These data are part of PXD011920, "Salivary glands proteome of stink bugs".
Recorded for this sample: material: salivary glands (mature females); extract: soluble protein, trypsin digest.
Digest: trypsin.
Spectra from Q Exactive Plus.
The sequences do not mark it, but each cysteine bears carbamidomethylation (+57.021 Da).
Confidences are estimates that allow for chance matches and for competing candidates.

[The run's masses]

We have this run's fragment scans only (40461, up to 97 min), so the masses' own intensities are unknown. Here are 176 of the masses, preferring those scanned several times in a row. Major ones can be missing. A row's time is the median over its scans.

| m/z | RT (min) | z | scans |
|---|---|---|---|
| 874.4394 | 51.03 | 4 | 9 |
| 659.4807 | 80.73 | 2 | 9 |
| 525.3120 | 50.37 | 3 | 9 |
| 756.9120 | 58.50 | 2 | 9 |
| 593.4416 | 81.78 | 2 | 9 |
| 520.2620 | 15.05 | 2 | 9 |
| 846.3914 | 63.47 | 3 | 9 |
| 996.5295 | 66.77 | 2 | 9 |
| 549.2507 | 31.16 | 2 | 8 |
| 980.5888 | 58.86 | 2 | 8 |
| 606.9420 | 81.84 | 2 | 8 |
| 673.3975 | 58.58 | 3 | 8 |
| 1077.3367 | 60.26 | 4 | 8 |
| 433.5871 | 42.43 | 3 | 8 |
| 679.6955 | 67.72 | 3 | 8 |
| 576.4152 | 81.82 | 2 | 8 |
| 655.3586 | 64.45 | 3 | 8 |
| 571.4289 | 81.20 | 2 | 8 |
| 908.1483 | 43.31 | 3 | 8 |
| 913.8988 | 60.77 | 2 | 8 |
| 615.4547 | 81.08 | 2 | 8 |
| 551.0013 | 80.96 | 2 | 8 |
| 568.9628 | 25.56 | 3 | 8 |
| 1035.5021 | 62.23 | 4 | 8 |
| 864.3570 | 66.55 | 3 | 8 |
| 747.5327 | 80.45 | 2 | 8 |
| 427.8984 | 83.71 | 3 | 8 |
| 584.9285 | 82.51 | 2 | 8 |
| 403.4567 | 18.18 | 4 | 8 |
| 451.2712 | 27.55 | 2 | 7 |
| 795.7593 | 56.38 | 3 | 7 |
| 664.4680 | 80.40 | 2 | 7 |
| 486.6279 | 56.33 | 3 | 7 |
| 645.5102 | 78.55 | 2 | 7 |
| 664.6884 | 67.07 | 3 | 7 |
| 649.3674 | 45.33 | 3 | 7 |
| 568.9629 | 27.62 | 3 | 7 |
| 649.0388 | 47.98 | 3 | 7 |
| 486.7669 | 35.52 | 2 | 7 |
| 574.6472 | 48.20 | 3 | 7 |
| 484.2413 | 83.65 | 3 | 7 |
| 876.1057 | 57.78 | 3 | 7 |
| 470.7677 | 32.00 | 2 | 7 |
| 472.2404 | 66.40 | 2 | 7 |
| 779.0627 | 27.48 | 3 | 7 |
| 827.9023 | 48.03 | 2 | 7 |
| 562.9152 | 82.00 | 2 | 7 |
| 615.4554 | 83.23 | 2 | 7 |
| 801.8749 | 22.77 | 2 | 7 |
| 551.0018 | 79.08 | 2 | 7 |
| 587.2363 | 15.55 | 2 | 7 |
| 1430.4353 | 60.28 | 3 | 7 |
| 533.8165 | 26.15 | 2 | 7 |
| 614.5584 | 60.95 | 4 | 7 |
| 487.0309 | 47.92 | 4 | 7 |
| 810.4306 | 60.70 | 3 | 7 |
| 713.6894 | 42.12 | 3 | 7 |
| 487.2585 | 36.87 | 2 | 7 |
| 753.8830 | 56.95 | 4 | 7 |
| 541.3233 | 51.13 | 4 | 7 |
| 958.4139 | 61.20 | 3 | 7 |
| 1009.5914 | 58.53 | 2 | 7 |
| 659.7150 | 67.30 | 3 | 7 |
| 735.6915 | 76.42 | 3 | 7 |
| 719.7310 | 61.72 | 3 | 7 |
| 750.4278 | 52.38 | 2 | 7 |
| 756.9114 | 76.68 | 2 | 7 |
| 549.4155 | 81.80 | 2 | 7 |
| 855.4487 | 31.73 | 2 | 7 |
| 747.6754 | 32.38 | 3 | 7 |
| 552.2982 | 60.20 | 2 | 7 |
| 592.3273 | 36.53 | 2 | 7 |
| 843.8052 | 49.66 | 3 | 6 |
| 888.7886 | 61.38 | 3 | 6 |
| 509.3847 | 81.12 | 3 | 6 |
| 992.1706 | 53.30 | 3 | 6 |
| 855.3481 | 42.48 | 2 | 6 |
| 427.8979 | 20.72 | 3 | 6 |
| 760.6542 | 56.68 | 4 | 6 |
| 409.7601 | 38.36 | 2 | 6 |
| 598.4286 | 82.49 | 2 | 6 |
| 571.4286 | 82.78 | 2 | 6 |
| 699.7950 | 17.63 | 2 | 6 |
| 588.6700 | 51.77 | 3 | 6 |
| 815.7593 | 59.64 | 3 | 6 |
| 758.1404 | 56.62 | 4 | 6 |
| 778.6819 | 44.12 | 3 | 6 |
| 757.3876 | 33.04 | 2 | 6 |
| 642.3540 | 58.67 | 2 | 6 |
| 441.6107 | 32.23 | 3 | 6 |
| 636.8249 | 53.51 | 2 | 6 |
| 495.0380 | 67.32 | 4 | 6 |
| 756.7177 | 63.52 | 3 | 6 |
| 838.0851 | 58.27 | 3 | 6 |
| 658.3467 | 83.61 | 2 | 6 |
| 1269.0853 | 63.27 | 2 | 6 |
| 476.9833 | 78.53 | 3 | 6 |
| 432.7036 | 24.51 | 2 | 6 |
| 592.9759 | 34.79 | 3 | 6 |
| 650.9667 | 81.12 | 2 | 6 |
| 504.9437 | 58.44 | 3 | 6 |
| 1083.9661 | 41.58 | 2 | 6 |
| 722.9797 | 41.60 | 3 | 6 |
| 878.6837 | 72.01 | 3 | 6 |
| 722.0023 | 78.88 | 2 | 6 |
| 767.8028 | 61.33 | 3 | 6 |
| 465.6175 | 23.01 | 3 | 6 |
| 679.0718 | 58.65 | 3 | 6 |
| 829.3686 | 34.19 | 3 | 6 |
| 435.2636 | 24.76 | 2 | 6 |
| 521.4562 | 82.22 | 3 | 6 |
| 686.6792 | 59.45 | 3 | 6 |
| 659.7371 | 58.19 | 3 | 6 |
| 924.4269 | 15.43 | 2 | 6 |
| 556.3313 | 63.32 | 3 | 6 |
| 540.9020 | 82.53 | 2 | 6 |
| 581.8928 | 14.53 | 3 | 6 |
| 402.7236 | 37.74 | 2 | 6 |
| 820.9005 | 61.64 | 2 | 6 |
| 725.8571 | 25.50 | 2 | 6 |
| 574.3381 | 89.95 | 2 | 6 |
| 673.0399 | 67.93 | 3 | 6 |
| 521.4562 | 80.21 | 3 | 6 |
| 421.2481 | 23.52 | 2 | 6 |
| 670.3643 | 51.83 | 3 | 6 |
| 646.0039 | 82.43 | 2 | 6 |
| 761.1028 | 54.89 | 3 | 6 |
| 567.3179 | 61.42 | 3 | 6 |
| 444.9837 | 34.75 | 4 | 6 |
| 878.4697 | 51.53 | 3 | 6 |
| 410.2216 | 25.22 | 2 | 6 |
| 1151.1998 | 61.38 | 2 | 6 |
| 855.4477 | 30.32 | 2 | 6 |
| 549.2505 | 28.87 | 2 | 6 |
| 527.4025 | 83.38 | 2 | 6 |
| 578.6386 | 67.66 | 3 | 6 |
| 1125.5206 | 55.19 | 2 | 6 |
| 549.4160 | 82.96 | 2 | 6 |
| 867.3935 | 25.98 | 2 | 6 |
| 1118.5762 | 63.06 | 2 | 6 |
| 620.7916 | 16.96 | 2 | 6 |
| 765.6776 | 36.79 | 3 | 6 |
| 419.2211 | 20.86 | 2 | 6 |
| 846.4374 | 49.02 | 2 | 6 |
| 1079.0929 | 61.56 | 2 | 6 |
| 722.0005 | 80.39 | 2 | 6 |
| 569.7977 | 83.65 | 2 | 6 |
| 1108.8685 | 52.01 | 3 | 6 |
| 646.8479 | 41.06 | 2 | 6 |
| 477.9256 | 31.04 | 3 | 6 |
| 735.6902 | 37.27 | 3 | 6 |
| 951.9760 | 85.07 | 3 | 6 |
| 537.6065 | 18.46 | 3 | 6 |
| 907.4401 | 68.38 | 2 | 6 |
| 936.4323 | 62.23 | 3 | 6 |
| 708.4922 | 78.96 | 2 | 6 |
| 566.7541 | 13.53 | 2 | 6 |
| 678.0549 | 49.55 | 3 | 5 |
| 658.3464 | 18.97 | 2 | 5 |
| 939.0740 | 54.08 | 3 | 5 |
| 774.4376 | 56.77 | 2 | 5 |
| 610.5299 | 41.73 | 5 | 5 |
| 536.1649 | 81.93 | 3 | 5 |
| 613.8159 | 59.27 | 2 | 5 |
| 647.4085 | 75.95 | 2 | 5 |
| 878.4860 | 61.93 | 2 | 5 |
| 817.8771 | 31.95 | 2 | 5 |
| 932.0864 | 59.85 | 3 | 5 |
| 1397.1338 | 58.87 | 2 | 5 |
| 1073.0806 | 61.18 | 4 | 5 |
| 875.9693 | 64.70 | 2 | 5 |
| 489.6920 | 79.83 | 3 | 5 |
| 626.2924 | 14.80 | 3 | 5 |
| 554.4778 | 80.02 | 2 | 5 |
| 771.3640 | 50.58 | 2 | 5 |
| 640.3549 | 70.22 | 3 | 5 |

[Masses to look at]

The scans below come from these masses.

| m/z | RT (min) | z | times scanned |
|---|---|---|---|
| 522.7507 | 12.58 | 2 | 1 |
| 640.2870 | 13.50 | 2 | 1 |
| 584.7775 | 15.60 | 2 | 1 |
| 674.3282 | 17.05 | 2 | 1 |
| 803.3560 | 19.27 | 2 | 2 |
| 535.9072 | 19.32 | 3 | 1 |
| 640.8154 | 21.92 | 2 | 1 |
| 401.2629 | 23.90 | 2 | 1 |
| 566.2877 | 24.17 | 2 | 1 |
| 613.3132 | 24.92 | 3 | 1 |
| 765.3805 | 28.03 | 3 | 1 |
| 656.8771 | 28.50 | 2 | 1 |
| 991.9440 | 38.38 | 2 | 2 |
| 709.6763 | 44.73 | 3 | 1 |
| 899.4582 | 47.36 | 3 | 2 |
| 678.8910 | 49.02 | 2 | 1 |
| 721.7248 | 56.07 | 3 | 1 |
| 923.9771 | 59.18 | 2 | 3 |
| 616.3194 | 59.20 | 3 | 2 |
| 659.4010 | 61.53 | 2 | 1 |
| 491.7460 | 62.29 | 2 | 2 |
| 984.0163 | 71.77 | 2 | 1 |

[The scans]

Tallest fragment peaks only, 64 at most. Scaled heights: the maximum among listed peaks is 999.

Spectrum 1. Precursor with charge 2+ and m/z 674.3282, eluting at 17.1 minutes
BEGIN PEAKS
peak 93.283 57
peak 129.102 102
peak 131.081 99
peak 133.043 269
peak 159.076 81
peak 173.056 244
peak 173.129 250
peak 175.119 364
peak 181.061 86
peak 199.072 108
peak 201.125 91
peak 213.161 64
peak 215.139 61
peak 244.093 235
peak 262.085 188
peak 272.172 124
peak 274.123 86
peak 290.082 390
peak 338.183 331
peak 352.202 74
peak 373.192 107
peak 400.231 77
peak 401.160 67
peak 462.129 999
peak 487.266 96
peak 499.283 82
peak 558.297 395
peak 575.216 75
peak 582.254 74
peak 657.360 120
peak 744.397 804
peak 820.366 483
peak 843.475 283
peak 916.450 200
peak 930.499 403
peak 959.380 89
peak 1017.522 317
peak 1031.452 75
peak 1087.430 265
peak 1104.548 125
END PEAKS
Assignments: int(AS-CO) (131.08) | int(AS) (159.08) | b2 (173.06) | y1 (175.12) | b3 (244.09) | y2 (272.17) | y4 (400.23) | y5 (487.27) | y6 (558.30) | y7 (657.36) | y8 (744.40) | y9 (843.48) | y10 (930.50) | y11 (1017.52) | y12 (1104.55)
What it could be:
#1 DGASSSVSVASGAPR - very strong

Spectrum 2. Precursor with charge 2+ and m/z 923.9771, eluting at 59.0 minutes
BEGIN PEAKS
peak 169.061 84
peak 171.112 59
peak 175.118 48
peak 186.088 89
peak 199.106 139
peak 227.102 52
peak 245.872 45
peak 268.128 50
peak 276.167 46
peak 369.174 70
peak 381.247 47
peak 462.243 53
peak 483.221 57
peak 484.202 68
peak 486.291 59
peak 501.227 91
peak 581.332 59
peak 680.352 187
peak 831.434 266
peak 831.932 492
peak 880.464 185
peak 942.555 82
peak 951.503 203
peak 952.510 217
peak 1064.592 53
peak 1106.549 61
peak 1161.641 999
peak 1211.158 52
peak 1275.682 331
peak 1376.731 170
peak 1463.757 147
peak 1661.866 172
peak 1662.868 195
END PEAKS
Assignments: b2-NH3 (169.06) | int(PT-CO) (171.11) | y1 (175.12) | b2 (186.09) | int(PT) (199.11) | y2 (276.17) | y3 (462.24) | int(PTSTN) (501.23) | y10++ (581.33) | y5 (680.35) | y15++ (831.43) | y15++ 13C (831.93) | y7 (880.46) | y8 (951.50) | y8 13C (952.51) | y9 (1064.59) | y10 (1161.64) | y11 (1275.68) | y12 (1376.73) | y13 (1463.76) | y15 (1661.87) | y15 13C (1662.87)
What it could be:
#1 GQPTSTNPIASIFAWTR - very strong

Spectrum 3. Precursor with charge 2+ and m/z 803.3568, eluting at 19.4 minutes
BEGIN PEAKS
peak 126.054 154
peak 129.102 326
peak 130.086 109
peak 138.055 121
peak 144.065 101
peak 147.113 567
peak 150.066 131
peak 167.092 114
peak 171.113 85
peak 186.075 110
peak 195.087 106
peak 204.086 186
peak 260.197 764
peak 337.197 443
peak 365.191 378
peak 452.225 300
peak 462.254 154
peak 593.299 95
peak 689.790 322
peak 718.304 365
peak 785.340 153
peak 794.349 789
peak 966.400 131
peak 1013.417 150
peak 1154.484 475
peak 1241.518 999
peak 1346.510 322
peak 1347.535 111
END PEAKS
Assignments: nothing assigned
What it could be: not identified

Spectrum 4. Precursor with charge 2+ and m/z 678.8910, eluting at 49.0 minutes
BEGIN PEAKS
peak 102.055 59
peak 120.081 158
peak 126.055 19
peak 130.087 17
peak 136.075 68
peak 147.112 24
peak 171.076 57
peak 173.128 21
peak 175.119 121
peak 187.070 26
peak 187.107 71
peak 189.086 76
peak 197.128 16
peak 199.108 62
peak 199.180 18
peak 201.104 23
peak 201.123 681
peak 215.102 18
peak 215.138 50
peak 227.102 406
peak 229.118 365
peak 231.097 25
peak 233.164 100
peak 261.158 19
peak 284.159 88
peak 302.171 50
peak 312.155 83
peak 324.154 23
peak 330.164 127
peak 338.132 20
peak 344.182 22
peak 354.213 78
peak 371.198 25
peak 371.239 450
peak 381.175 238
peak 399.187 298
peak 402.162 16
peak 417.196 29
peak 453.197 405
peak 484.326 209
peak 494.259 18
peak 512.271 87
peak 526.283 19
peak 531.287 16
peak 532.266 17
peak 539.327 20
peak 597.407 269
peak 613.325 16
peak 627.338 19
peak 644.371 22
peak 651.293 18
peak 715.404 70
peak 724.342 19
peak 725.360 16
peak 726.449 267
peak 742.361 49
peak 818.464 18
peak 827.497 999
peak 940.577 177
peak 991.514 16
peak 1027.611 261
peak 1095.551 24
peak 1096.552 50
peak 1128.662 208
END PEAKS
Assignments: immonium E (102.06) | int(TS-H2O) (171.08) | y1 (175.12) | int(TS) (189.09) | int(PV) (197.13) | a2 (201.12) | int(IT) (215.14) | b2 (229.12) | int(TE) (231.10) | a3 (302.17) | b3-H2O (312.16) | b3 (330.16) | int(ITE) (344.18) | y3-NH3 (354.21) | y3 (371.24) | b4-H2O (399.19) | b4 (417.20) | y4 (484.33) | b5-H2O (512.27) | y5 (597.41) | y6 (726.45) | b7-H2O (742.36) | y7 (827.50) | y8 (940.58) | y9 (1027.61) | y10 (1128.66)
What it could be:
#1 DITSITEIIPVR - very strong

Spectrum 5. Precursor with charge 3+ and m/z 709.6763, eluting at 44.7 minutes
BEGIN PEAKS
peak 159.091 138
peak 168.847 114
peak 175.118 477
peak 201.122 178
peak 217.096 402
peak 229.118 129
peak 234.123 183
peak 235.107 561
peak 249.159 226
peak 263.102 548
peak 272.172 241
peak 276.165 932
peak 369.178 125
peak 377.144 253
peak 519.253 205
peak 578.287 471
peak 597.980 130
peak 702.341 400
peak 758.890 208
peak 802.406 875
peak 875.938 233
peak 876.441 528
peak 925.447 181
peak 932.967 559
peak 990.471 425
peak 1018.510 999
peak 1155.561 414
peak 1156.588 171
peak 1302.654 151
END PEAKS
Assignments: y1 (175.12) | int(SI) (201.12) | a2 (235.11) | b2 (263.10) | y2 (276.17) | b3 (377.14) | y4 (519.25) | y10++ (578.29) | y12++ (702.34) | y13++ (758.89) | y14++ (802.41) | y15++ (875.94) | y16++ (932.97) | y17++ (990.47) | y9 (1018.51) | y10 (1155.56) | y11 (1302.65)
What it could be:
#1 FDNFSITFHGSELLQDTR - very strong

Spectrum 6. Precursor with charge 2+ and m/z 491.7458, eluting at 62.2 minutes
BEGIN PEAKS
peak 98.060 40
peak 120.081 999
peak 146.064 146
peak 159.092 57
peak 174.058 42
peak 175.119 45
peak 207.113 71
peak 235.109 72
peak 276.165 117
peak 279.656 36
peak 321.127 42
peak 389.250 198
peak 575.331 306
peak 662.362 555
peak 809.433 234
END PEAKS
Assignments: immonium F (120.08) | a1 (146.06) | immonium W (159.09) | b1 (174.06) | y1 (175.12) | int(FS-CO) (207.11) | int(FS) (235.11) | y2 (276.17) | y4-NH3++ (279.66) | b2 (321.13) | y3 (389.25) | y4 (575.33) | y5 (662.36) | y6 (809.43)
What it could be:
#1 [Acetyl]-MFSWLTR - very strong

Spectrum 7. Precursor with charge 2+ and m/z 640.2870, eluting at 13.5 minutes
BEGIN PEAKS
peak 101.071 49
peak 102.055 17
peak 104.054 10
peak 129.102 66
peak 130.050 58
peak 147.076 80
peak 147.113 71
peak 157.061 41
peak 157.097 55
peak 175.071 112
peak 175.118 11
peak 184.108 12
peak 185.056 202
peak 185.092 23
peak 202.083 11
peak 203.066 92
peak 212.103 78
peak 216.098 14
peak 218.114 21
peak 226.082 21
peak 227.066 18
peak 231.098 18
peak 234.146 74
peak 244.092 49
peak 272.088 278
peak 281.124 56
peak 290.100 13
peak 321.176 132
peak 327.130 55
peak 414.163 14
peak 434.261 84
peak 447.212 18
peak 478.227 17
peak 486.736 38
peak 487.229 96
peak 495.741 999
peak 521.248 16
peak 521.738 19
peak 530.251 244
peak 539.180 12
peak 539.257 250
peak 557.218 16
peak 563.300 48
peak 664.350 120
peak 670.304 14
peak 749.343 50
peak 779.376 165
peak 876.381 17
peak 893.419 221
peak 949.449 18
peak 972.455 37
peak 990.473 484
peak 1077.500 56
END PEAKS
Assignments: immonium E (102.06) | y1-H2O (129.10) | y1 (147.11) | int(SP-CO) (157.10) | a2 (175.07) | int(PN-CO) (184.11) | b2-H2O (185.06) | int(SP) (185.09) | b2 (203.07) | int(PN) (212.10) | int(TE) (231.10) | y2 (234.15) | b3-H2O (272.09) | b3 (290.10) | y3 (321.18) | int(PND) (327.13) | int(SPND) (414.16) | y4 (434.26) | y8++ (447.21) | y9-H2O++ (486.74) | y9-NH3++ (487.23) | y9++ (495.74) | y10-H2O++ (530.25) | y10++ (539.26) | int(PNDTE) (557.22) | y5 (563.30) | y6 (664.35) | int(PNDTEL) (670.30) | y7 (779.38) | y8 (893.42) | y9-H2O (972.46) | y9 (990.47) | y10 (1077.50)
What it could be:
#1 DSSPNDTELSSK - very strong

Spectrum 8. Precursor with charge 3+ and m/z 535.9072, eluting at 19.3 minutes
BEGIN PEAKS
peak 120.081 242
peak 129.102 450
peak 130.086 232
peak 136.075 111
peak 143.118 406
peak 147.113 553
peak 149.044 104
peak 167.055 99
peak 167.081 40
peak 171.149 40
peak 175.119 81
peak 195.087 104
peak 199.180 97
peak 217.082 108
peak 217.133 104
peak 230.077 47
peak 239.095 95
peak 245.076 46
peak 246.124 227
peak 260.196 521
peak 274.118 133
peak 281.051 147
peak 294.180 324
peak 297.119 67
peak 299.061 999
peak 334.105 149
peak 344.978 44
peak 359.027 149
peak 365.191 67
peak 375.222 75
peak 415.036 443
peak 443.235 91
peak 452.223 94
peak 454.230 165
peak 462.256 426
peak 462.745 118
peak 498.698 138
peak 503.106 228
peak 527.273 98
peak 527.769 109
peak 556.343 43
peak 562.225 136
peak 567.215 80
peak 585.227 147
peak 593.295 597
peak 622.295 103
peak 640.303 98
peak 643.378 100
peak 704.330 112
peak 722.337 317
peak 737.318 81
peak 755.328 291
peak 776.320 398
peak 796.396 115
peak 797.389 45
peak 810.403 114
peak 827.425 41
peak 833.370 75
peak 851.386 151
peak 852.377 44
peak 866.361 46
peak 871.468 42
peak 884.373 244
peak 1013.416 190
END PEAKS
Assignments: nothing assigned
What it could be: no reliable match

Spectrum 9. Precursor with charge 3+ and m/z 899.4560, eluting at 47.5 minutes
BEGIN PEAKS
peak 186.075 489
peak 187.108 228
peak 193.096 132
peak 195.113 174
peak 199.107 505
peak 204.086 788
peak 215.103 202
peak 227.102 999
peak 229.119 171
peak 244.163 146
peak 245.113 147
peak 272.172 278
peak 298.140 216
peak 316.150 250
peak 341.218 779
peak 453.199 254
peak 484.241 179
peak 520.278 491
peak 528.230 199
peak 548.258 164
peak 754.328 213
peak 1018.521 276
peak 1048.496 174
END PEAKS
Assignments: nothing assigned
What it could be: not identified

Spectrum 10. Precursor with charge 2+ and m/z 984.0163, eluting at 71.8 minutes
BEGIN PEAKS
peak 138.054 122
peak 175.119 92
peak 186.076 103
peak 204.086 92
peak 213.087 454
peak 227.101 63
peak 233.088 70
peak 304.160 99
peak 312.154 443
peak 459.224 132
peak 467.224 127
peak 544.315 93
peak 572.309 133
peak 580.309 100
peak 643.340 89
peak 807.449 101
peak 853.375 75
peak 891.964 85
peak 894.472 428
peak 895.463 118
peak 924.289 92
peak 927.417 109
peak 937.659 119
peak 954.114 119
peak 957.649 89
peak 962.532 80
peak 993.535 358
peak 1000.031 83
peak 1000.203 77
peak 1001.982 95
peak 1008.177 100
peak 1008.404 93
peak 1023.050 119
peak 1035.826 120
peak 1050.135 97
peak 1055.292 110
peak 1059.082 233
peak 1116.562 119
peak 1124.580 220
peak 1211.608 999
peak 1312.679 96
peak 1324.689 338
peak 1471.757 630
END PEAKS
Assignments: y1 (175.12) | int(PD) (213.09) | y2 (304.16) | int(PDV) (312.15) | int(PDVF) (459.22) | y3 (467.22) | int(PDVFL) (572.31) | y4 (580.31) | b6 (643.34) | y15++ (891.96) | y7 (894.47) | y8 (993.54) | y9 (1124.58) | y10 (1211.61) | y11 (1324.69) | y12 (1471.76)
What it could be:
#1 IAPDVFLSMVSNLLYER - very strong

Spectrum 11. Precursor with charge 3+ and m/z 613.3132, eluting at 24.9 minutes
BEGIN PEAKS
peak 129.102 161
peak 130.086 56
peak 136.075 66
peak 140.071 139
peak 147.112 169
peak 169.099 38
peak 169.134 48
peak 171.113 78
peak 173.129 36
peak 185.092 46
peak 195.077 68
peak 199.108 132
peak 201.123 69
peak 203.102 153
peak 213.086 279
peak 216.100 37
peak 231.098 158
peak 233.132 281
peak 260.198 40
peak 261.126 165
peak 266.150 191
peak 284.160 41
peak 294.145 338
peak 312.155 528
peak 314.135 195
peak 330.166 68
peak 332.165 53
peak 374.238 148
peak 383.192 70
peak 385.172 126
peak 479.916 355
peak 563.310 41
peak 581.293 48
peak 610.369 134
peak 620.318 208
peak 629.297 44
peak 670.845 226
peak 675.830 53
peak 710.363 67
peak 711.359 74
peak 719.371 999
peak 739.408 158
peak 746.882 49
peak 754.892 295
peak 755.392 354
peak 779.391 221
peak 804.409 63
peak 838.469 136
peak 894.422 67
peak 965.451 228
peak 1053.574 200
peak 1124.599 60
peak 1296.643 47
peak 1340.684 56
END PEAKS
Assignments: nothing assigned
What it could be: no reliable match

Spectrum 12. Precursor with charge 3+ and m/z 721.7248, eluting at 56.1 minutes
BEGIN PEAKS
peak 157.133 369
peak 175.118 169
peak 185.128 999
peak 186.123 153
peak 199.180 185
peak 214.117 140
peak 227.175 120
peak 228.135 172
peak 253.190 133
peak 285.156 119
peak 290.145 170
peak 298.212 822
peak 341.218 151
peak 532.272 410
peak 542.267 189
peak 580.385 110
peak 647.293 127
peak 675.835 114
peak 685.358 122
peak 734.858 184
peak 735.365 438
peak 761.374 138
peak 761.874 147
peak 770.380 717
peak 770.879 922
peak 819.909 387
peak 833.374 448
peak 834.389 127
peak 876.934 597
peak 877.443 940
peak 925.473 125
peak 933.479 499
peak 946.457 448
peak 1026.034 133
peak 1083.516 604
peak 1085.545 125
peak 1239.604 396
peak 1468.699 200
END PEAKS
Assignments: a2 (157.13) | y1 (175.12) | b2 (185.13) | int(NV-CO) (186.12) | int(LL-CO) (199.18) | int(NV) (214.12) | int(LL) (227.18) | int(LN) (228.14) | int(NVA) (285.16) | y2 (290.15) | b3 (298.21) | int(LLN) (341.22) | y4 (532.27) | y8++ (542.27) | y5 (647.29) | y12++ (734.86) | y13-H2O++ (761.37) | y13-NH3++ (761.87) | y13++ (770.38) | y13++ 13C (770.88) | y14++ (819.91) | y6 (833.37) | y15++ (876.93) | y15++ 13C (877.44) | y16++ (933.48) | y7 (946.46) | y8 (1083.52) | y10 (1239.60) | y12 (1468.70)
What it could be:
#1 LALLNVATQGVHLWDLEDR - very strong

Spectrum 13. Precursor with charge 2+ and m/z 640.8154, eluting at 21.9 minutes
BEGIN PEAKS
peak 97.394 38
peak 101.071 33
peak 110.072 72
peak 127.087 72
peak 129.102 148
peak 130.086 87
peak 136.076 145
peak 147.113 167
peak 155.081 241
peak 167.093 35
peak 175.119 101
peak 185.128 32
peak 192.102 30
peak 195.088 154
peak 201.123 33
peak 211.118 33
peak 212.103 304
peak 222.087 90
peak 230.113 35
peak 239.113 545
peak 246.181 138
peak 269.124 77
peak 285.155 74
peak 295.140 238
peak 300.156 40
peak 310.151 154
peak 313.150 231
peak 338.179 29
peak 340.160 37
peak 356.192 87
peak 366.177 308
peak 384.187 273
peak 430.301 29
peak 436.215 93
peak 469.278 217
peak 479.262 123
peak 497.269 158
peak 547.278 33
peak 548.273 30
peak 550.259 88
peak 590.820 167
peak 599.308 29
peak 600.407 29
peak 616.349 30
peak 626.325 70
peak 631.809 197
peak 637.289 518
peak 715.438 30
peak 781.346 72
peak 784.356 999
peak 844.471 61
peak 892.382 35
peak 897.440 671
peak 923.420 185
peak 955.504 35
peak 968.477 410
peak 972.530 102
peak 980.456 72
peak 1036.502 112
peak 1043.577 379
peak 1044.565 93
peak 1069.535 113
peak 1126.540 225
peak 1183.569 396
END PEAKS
Assignments: a2 (127.09) | b2 (155.08) | y1 (175.12) | int(AL) (185.13) | b3 (212.10) | int(GTA) (230.11) | a4 (285.16) | b4-H2O (295.14) | b4 (313.15) | a5 (356.19) | b5-H2O (366.18) | b5 (384.19) | y4 (436.22) | a6 (469.28) | b6-H2O (479.26) | b6 (497.27) | y5 (550.26) | b7-H2O (626.33) | precursor-H2O++ (631.81) | y6 (637.29) | y7 (784.36) | y8 (897.44) | y9 (968.48) | y10 (1069.54) | y11 (1126.54) | y12 (1183.57)
What it could be:
#1 PGGTALFSNSSSR - very strong

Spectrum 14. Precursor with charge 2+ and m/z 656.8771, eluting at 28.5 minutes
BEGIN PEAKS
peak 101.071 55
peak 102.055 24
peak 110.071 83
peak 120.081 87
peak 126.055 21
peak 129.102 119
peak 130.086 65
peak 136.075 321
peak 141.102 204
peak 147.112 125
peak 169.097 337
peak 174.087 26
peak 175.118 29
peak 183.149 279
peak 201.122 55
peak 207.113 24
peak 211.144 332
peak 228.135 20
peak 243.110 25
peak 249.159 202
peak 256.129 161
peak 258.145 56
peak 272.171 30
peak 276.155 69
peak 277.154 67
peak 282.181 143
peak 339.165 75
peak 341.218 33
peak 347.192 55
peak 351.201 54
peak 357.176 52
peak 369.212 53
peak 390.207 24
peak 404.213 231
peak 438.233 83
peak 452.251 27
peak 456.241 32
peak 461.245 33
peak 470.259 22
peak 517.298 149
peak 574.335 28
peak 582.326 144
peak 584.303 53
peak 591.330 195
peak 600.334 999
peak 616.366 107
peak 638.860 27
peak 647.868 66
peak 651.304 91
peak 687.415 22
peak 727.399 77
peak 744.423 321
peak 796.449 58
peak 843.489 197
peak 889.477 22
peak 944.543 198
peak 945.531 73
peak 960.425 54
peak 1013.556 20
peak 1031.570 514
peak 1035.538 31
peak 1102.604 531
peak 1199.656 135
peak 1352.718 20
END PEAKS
Assignments: immonium Q (101.07) | immonium E (102.06) | y1-H2O (129.10) | y1-NH3 (130.09) | int(PA-CO) (141.10) | y1 (147.11) | int(PA) (169.10) | a2 (183.15) | int(TV) (201.12) | b2 (211.14) | int(VQ) (228.14) | int(PAS) (256.13) | y2-H2O (258.15) | y2 (276.16) | b3 (282.18) | a4 (341.22) | y3 (347.19) | b4-H2O (351.20) | int(PAST) (357.18) | b4 (369.21) | y4 (404.21) | b5-H2O (452.25) | int(PASTV) (456.24) | b5 (470.26) | y5 (517.30) | int(PASTVQ) (584.30) | y12-H2O++ (591.33) | y12++ (600.33) | y6 (616.37) | precursor-H2O++ (647.87) | y7-NH3 (727.40) | y7 (744.42) | b8 (796.45) | y8 (843.49) | y9 (944.54) | y10-H2O (1013.56) | y10 (1031.57) | y11 (1102.60) | y12 (1199.66)
What it could be:
#1 LPASTVQVLGAEK - very strong

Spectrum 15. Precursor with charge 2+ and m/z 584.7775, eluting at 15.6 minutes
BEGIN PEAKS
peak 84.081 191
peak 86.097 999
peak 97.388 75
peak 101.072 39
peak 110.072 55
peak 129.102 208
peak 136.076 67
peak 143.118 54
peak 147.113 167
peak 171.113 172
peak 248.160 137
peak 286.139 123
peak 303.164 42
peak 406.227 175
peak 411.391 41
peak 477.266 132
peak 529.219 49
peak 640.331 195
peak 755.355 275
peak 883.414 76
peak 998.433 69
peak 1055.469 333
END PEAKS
Assignments: immonium K-NH3 (84.08) | immonium L/I (86.10) | immonium Q (101.07) | y1-H2O (129.10) | immonium Y (136.08) | a2 (143.12) | y1 (147.11) | b2 (171.11) | y2 (248.16) | b3 (286.14) | y4 (406.23) | y5 (477.27) | b5 (529.22) | y6 (640.33) | y7 (755.36) | y8 (883.41) | y9 (998.43) | y10 (1055.47)
What it could be:
#1 LGDQDYASATK - very strong

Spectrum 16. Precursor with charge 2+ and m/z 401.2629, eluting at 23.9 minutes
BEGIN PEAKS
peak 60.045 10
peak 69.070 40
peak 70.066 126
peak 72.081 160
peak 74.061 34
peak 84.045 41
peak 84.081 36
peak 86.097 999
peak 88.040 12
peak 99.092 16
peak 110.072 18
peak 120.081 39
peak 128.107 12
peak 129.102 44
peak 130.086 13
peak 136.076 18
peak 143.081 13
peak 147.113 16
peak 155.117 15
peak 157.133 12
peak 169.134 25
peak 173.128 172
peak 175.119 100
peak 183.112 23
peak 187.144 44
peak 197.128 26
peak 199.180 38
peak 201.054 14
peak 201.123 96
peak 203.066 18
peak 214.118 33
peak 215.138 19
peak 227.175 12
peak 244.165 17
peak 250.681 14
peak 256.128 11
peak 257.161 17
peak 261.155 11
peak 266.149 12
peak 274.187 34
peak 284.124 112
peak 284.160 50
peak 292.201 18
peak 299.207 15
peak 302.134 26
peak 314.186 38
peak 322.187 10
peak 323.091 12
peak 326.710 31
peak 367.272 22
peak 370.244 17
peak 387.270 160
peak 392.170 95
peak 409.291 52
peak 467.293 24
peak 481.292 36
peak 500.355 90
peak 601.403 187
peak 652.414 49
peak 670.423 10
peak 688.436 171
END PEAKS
Assignments: immonium S (60.05) | immonium V (72.08) | immonium T (74.06) | immonium L/I (86.10) | a2 (173.13) | y1 (175.12) | b2-H2O (183.11) | int(TI-CO) (187.14) | int(TI-H2O) (197.13) | int(II-CO) (199.18) | b2 (201.12) | int(TI) (215.14) | int(II) (227.18) | y4++ (250.68) | y2-NH3 (257.16) | y2 (274.19) | b3-H2O (284.16) | y5-H2O++ (292.20) | y3-NH3 (370.24) | y3 (387.27) | y4 (500.36) | y5 (601.40) | y6-H2O (670.42) | y6 (688.44)
What it could be:
#1 ISTIIVR - very strong

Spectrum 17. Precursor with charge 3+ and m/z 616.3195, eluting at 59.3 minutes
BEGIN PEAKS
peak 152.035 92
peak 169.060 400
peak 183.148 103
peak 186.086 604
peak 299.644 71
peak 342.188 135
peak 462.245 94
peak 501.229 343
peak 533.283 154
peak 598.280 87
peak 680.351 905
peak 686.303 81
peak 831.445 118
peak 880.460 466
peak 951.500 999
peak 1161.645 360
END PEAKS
Same neutral mass as scan 2, at another charge and at about the same time. Shared peaks include that scan's b2, y3, y5, y7, y8, y10 and y15++.
Assignments: b2-NH3 (169.06) | b2 (186.09) | y3 (462.25) | int(PTSTN) (501.23) | y4 (533.28) | int(PTSTNP) (598.28) | y5 (680.35) | b7 (686.30) | y15++ (831.45) | y7 (880.46) | y8 (951.50) | y10 (1161.65)
What it could be:
#1 GQPTSTNPIASIFAWTR - strong

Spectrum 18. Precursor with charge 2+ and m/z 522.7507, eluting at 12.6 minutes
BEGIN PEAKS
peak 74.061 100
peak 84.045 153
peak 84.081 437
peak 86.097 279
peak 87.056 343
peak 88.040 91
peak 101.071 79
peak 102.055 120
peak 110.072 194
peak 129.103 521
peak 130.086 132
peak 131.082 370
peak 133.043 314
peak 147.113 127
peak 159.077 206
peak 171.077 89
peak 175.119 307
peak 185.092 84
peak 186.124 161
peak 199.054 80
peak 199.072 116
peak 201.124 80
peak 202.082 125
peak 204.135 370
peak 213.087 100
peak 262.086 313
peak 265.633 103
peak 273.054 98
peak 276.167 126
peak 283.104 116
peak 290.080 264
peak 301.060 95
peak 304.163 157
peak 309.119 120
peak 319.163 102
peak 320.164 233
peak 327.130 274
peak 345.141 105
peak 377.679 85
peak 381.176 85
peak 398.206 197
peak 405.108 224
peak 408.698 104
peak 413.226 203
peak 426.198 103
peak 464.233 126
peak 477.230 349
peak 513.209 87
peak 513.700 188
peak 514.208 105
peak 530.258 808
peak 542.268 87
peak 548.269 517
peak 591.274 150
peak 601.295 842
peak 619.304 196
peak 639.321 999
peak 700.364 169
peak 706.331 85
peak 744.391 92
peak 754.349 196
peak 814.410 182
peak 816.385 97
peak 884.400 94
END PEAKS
Assignments: immonium T (74.06) | immonium E-H2O (84.05) | immonium N (87.06) | a1 (102.06) | y1 (175.12) | b2-H2O (213.09) | y4++ (265.63) | y2 (304.16) | b3-H2O (327.13) | b3 (345.14) | b4-H2O (426.20) | y4 (530.26) | y5 (601.30) | y6 (700.36) | y7 (814.41)
What it could be:
#1 ETNVAPEER - very strong

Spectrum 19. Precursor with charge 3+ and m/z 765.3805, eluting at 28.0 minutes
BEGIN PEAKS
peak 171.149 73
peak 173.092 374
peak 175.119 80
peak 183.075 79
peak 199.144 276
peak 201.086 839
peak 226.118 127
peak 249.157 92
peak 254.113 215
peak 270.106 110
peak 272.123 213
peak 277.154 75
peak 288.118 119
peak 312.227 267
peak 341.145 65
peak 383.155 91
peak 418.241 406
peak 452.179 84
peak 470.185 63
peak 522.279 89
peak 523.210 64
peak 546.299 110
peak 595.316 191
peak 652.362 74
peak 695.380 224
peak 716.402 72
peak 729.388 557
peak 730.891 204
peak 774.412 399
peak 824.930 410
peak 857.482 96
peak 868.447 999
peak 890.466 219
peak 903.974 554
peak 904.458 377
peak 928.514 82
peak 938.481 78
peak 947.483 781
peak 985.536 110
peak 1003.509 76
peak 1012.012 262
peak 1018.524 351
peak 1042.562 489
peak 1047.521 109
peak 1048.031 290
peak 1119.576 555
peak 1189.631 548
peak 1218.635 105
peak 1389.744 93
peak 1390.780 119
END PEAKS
Assignments: a2 (173.09) | y1 (175.12) | b2-H2O (183.08) | b2 (201.09) | b3-H2O (254.11) | int(AES-H2O) (270.11) | b3 (272.12) | int(AES) (288.12) | b4-H2O (383.16) | y4 (418.24) | b5-H2O (470.19) | y12++ (595.32) | y14++ (695.38) | y7 (729.39) | y15++ (730.89) | y16++ (774.41) | y17++ (824.93) | y8 (857.48) | y18++ (868.45) | y19++ (903.97) | y9 (928.51) | y20-H2O++ (938.48) | y20++ (947.48) | y10 (985.54) | y21++ (1012.01) | y11 (1042.56) | y22++ (1047.52) | y12 (1189.63) | y14 (1389.74)
What it could be:
#1 EAAESASTSASIFGGAKPVDTAAR - very strong

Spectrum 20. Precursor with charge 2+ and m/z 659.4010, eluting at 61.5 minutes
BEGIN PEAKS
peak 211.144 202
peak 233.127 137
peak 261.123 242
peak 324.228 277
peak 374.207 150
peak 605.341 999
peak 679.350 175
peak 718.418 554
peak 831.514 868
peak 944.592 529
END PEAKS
Assignments: int(PL) (211.14) | a2 (233.13) | b2 (261.12) | int(PLL) (324.23) | b3 (374.21) | y5 (605.34) | y6 (718.42) | y7 (831.51) | y8 (944.59)
What it could be:
#1 YPLLLLPVFSR - very strong

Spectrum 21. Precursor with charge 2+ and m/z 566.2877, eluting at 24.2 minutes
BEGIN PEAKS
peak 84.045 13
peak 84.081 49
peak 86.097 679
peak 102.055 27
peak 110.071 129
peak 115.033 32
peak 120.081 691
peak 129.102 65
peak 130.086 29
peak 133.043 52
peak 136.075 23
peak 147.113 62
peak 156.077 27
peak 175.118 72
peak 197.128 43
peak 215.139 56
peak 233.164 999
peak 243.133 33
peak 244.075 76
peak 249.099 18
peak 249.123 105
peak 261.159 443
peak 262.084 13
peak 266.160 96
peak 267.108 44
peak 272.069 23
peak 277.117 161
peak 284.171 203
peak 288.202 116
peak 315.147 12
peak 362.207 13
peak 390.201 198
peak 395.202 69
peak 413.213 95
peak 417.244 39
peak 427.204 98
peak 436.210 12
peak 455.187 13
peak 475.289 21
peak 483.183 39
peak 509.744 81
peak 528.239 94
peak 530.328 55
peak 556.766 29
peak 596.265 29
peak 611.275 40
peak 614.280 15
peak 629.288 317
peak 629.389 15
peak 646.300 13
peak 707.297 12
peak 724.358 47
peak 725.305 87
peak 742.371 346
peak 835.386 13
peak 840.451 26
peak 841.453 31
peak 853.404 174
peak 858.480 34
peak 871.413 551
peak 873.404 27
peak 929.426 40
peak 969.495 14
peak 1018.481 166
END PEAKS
Assignments: immonium E-H2O (84.05) | immonium K-NH3 (84.08) | immonium L/I (86.10) | immonium E (102.06) | immonium H (110.07) | immonium F (120.08) | y1-H2O (129.10) | y1-NH3 (130.09) | y1 (147.11) | int(IT-H2O) (197.13) | int(IT) (215.14) | a2 (233.16) | int(EI) (243.13) | int(EH-H2O) (249.10) | int(FE-CO) (249.12) | b2 (261.16) | y2-H2O (266.16) | int(EH) (267.11) | int(FE) (277.12) | y2 (284.17) | y5++ (315.15) | a3 (362.21) | b3 (390.20) | y3-H2O (395.20) | y3 (413.21) | y7-H2O++ (427.20) | y7++ (436.21) | int(TDEH) (483.18) | y8++ (509.74) | y4 (528.24) | y5-H2O (611.28) | y5 (629.29) | y6-H2O (724.36) | y6 (742.37) | y7-H2O (853.40) | y7 (871.41) | y8 (1018.48)
What it could be:
#1 LFEITDEHK - very strong

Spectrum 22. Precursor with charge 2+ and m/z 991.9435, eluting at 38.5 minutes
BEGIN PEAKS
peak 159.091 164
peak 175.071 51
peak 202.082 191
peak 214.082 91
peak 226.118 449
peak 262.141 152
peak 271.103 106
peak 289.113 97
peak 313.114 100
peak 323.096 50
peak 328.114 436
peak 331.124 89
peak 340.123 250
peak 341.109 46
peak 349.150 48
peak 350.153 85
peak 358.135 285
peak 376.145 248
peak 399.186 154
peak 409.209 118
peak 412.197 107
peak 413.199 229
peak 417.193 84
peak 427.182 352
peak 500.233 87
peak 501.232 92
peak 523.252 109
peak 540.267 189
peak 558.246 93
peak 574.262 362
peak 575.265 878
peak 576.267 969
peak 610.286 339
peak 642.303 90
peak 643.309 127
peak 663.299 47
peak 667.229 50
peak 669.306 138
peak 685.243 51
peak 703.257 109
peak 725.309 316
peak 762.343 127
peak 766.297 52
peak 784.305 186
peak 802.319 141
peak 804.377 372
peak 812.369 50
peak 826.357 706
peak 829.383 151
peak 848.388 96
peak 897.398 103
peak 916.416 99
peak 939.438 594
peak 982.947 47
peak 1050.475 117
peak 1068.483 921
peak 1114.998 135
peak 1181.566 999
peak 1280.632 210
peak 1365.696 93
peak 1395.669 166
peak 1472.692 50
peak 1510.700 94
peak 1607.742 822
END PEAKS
Assignments: nothing assigned
What it could be: no peptide assigned

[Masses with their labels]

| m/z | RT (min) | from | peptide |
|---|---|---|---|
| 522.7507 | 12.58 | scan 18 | ETNVAPEER |
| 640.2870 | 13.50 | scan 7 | DSSPNDTELSSK |
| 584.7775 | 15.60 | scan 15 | LGDQDYASATK |
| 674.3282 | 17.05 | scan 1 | DGASSSVSVASGAPR |
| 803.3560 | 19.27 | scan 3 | unlabelled |
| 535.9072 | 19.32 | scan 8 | unlabelled |
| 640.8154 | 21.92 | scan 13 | PGGTALFSNSSSR |
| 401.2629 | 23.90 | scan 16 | ISTIIVR |
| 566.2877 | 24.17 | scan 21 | LFEITDEHK |
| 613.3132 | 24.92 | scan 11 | unlabelled |
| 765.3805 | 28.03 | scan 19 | EAAESASTSASIFGGAKPVDTAAR |
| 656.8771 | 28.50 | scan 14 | LPASTVQVLGAEK |
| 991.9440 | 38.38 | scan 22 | unlabelled |
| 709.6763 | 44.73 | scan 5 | FDNFSITFHGSELLQDTR |
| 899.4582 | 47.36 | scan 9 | unlabelled |
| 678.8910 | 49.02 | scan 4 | DITSITEIIPVR |
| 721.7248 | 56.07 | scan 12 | LALLNVATQGVHLWDLEDR |
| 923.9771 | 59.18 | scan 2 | GQPTSTNPIASIFAWTR |
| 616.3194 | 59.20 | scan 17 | GQPTSTNPIASIFAWTR |
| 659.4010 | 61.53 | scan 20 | YPLLLLPVFSR |
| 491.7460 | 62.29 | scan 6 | [Acetyl]-MFSWLTR |
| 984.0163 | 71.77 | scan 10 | IAPDVFLSMVSNLLYER |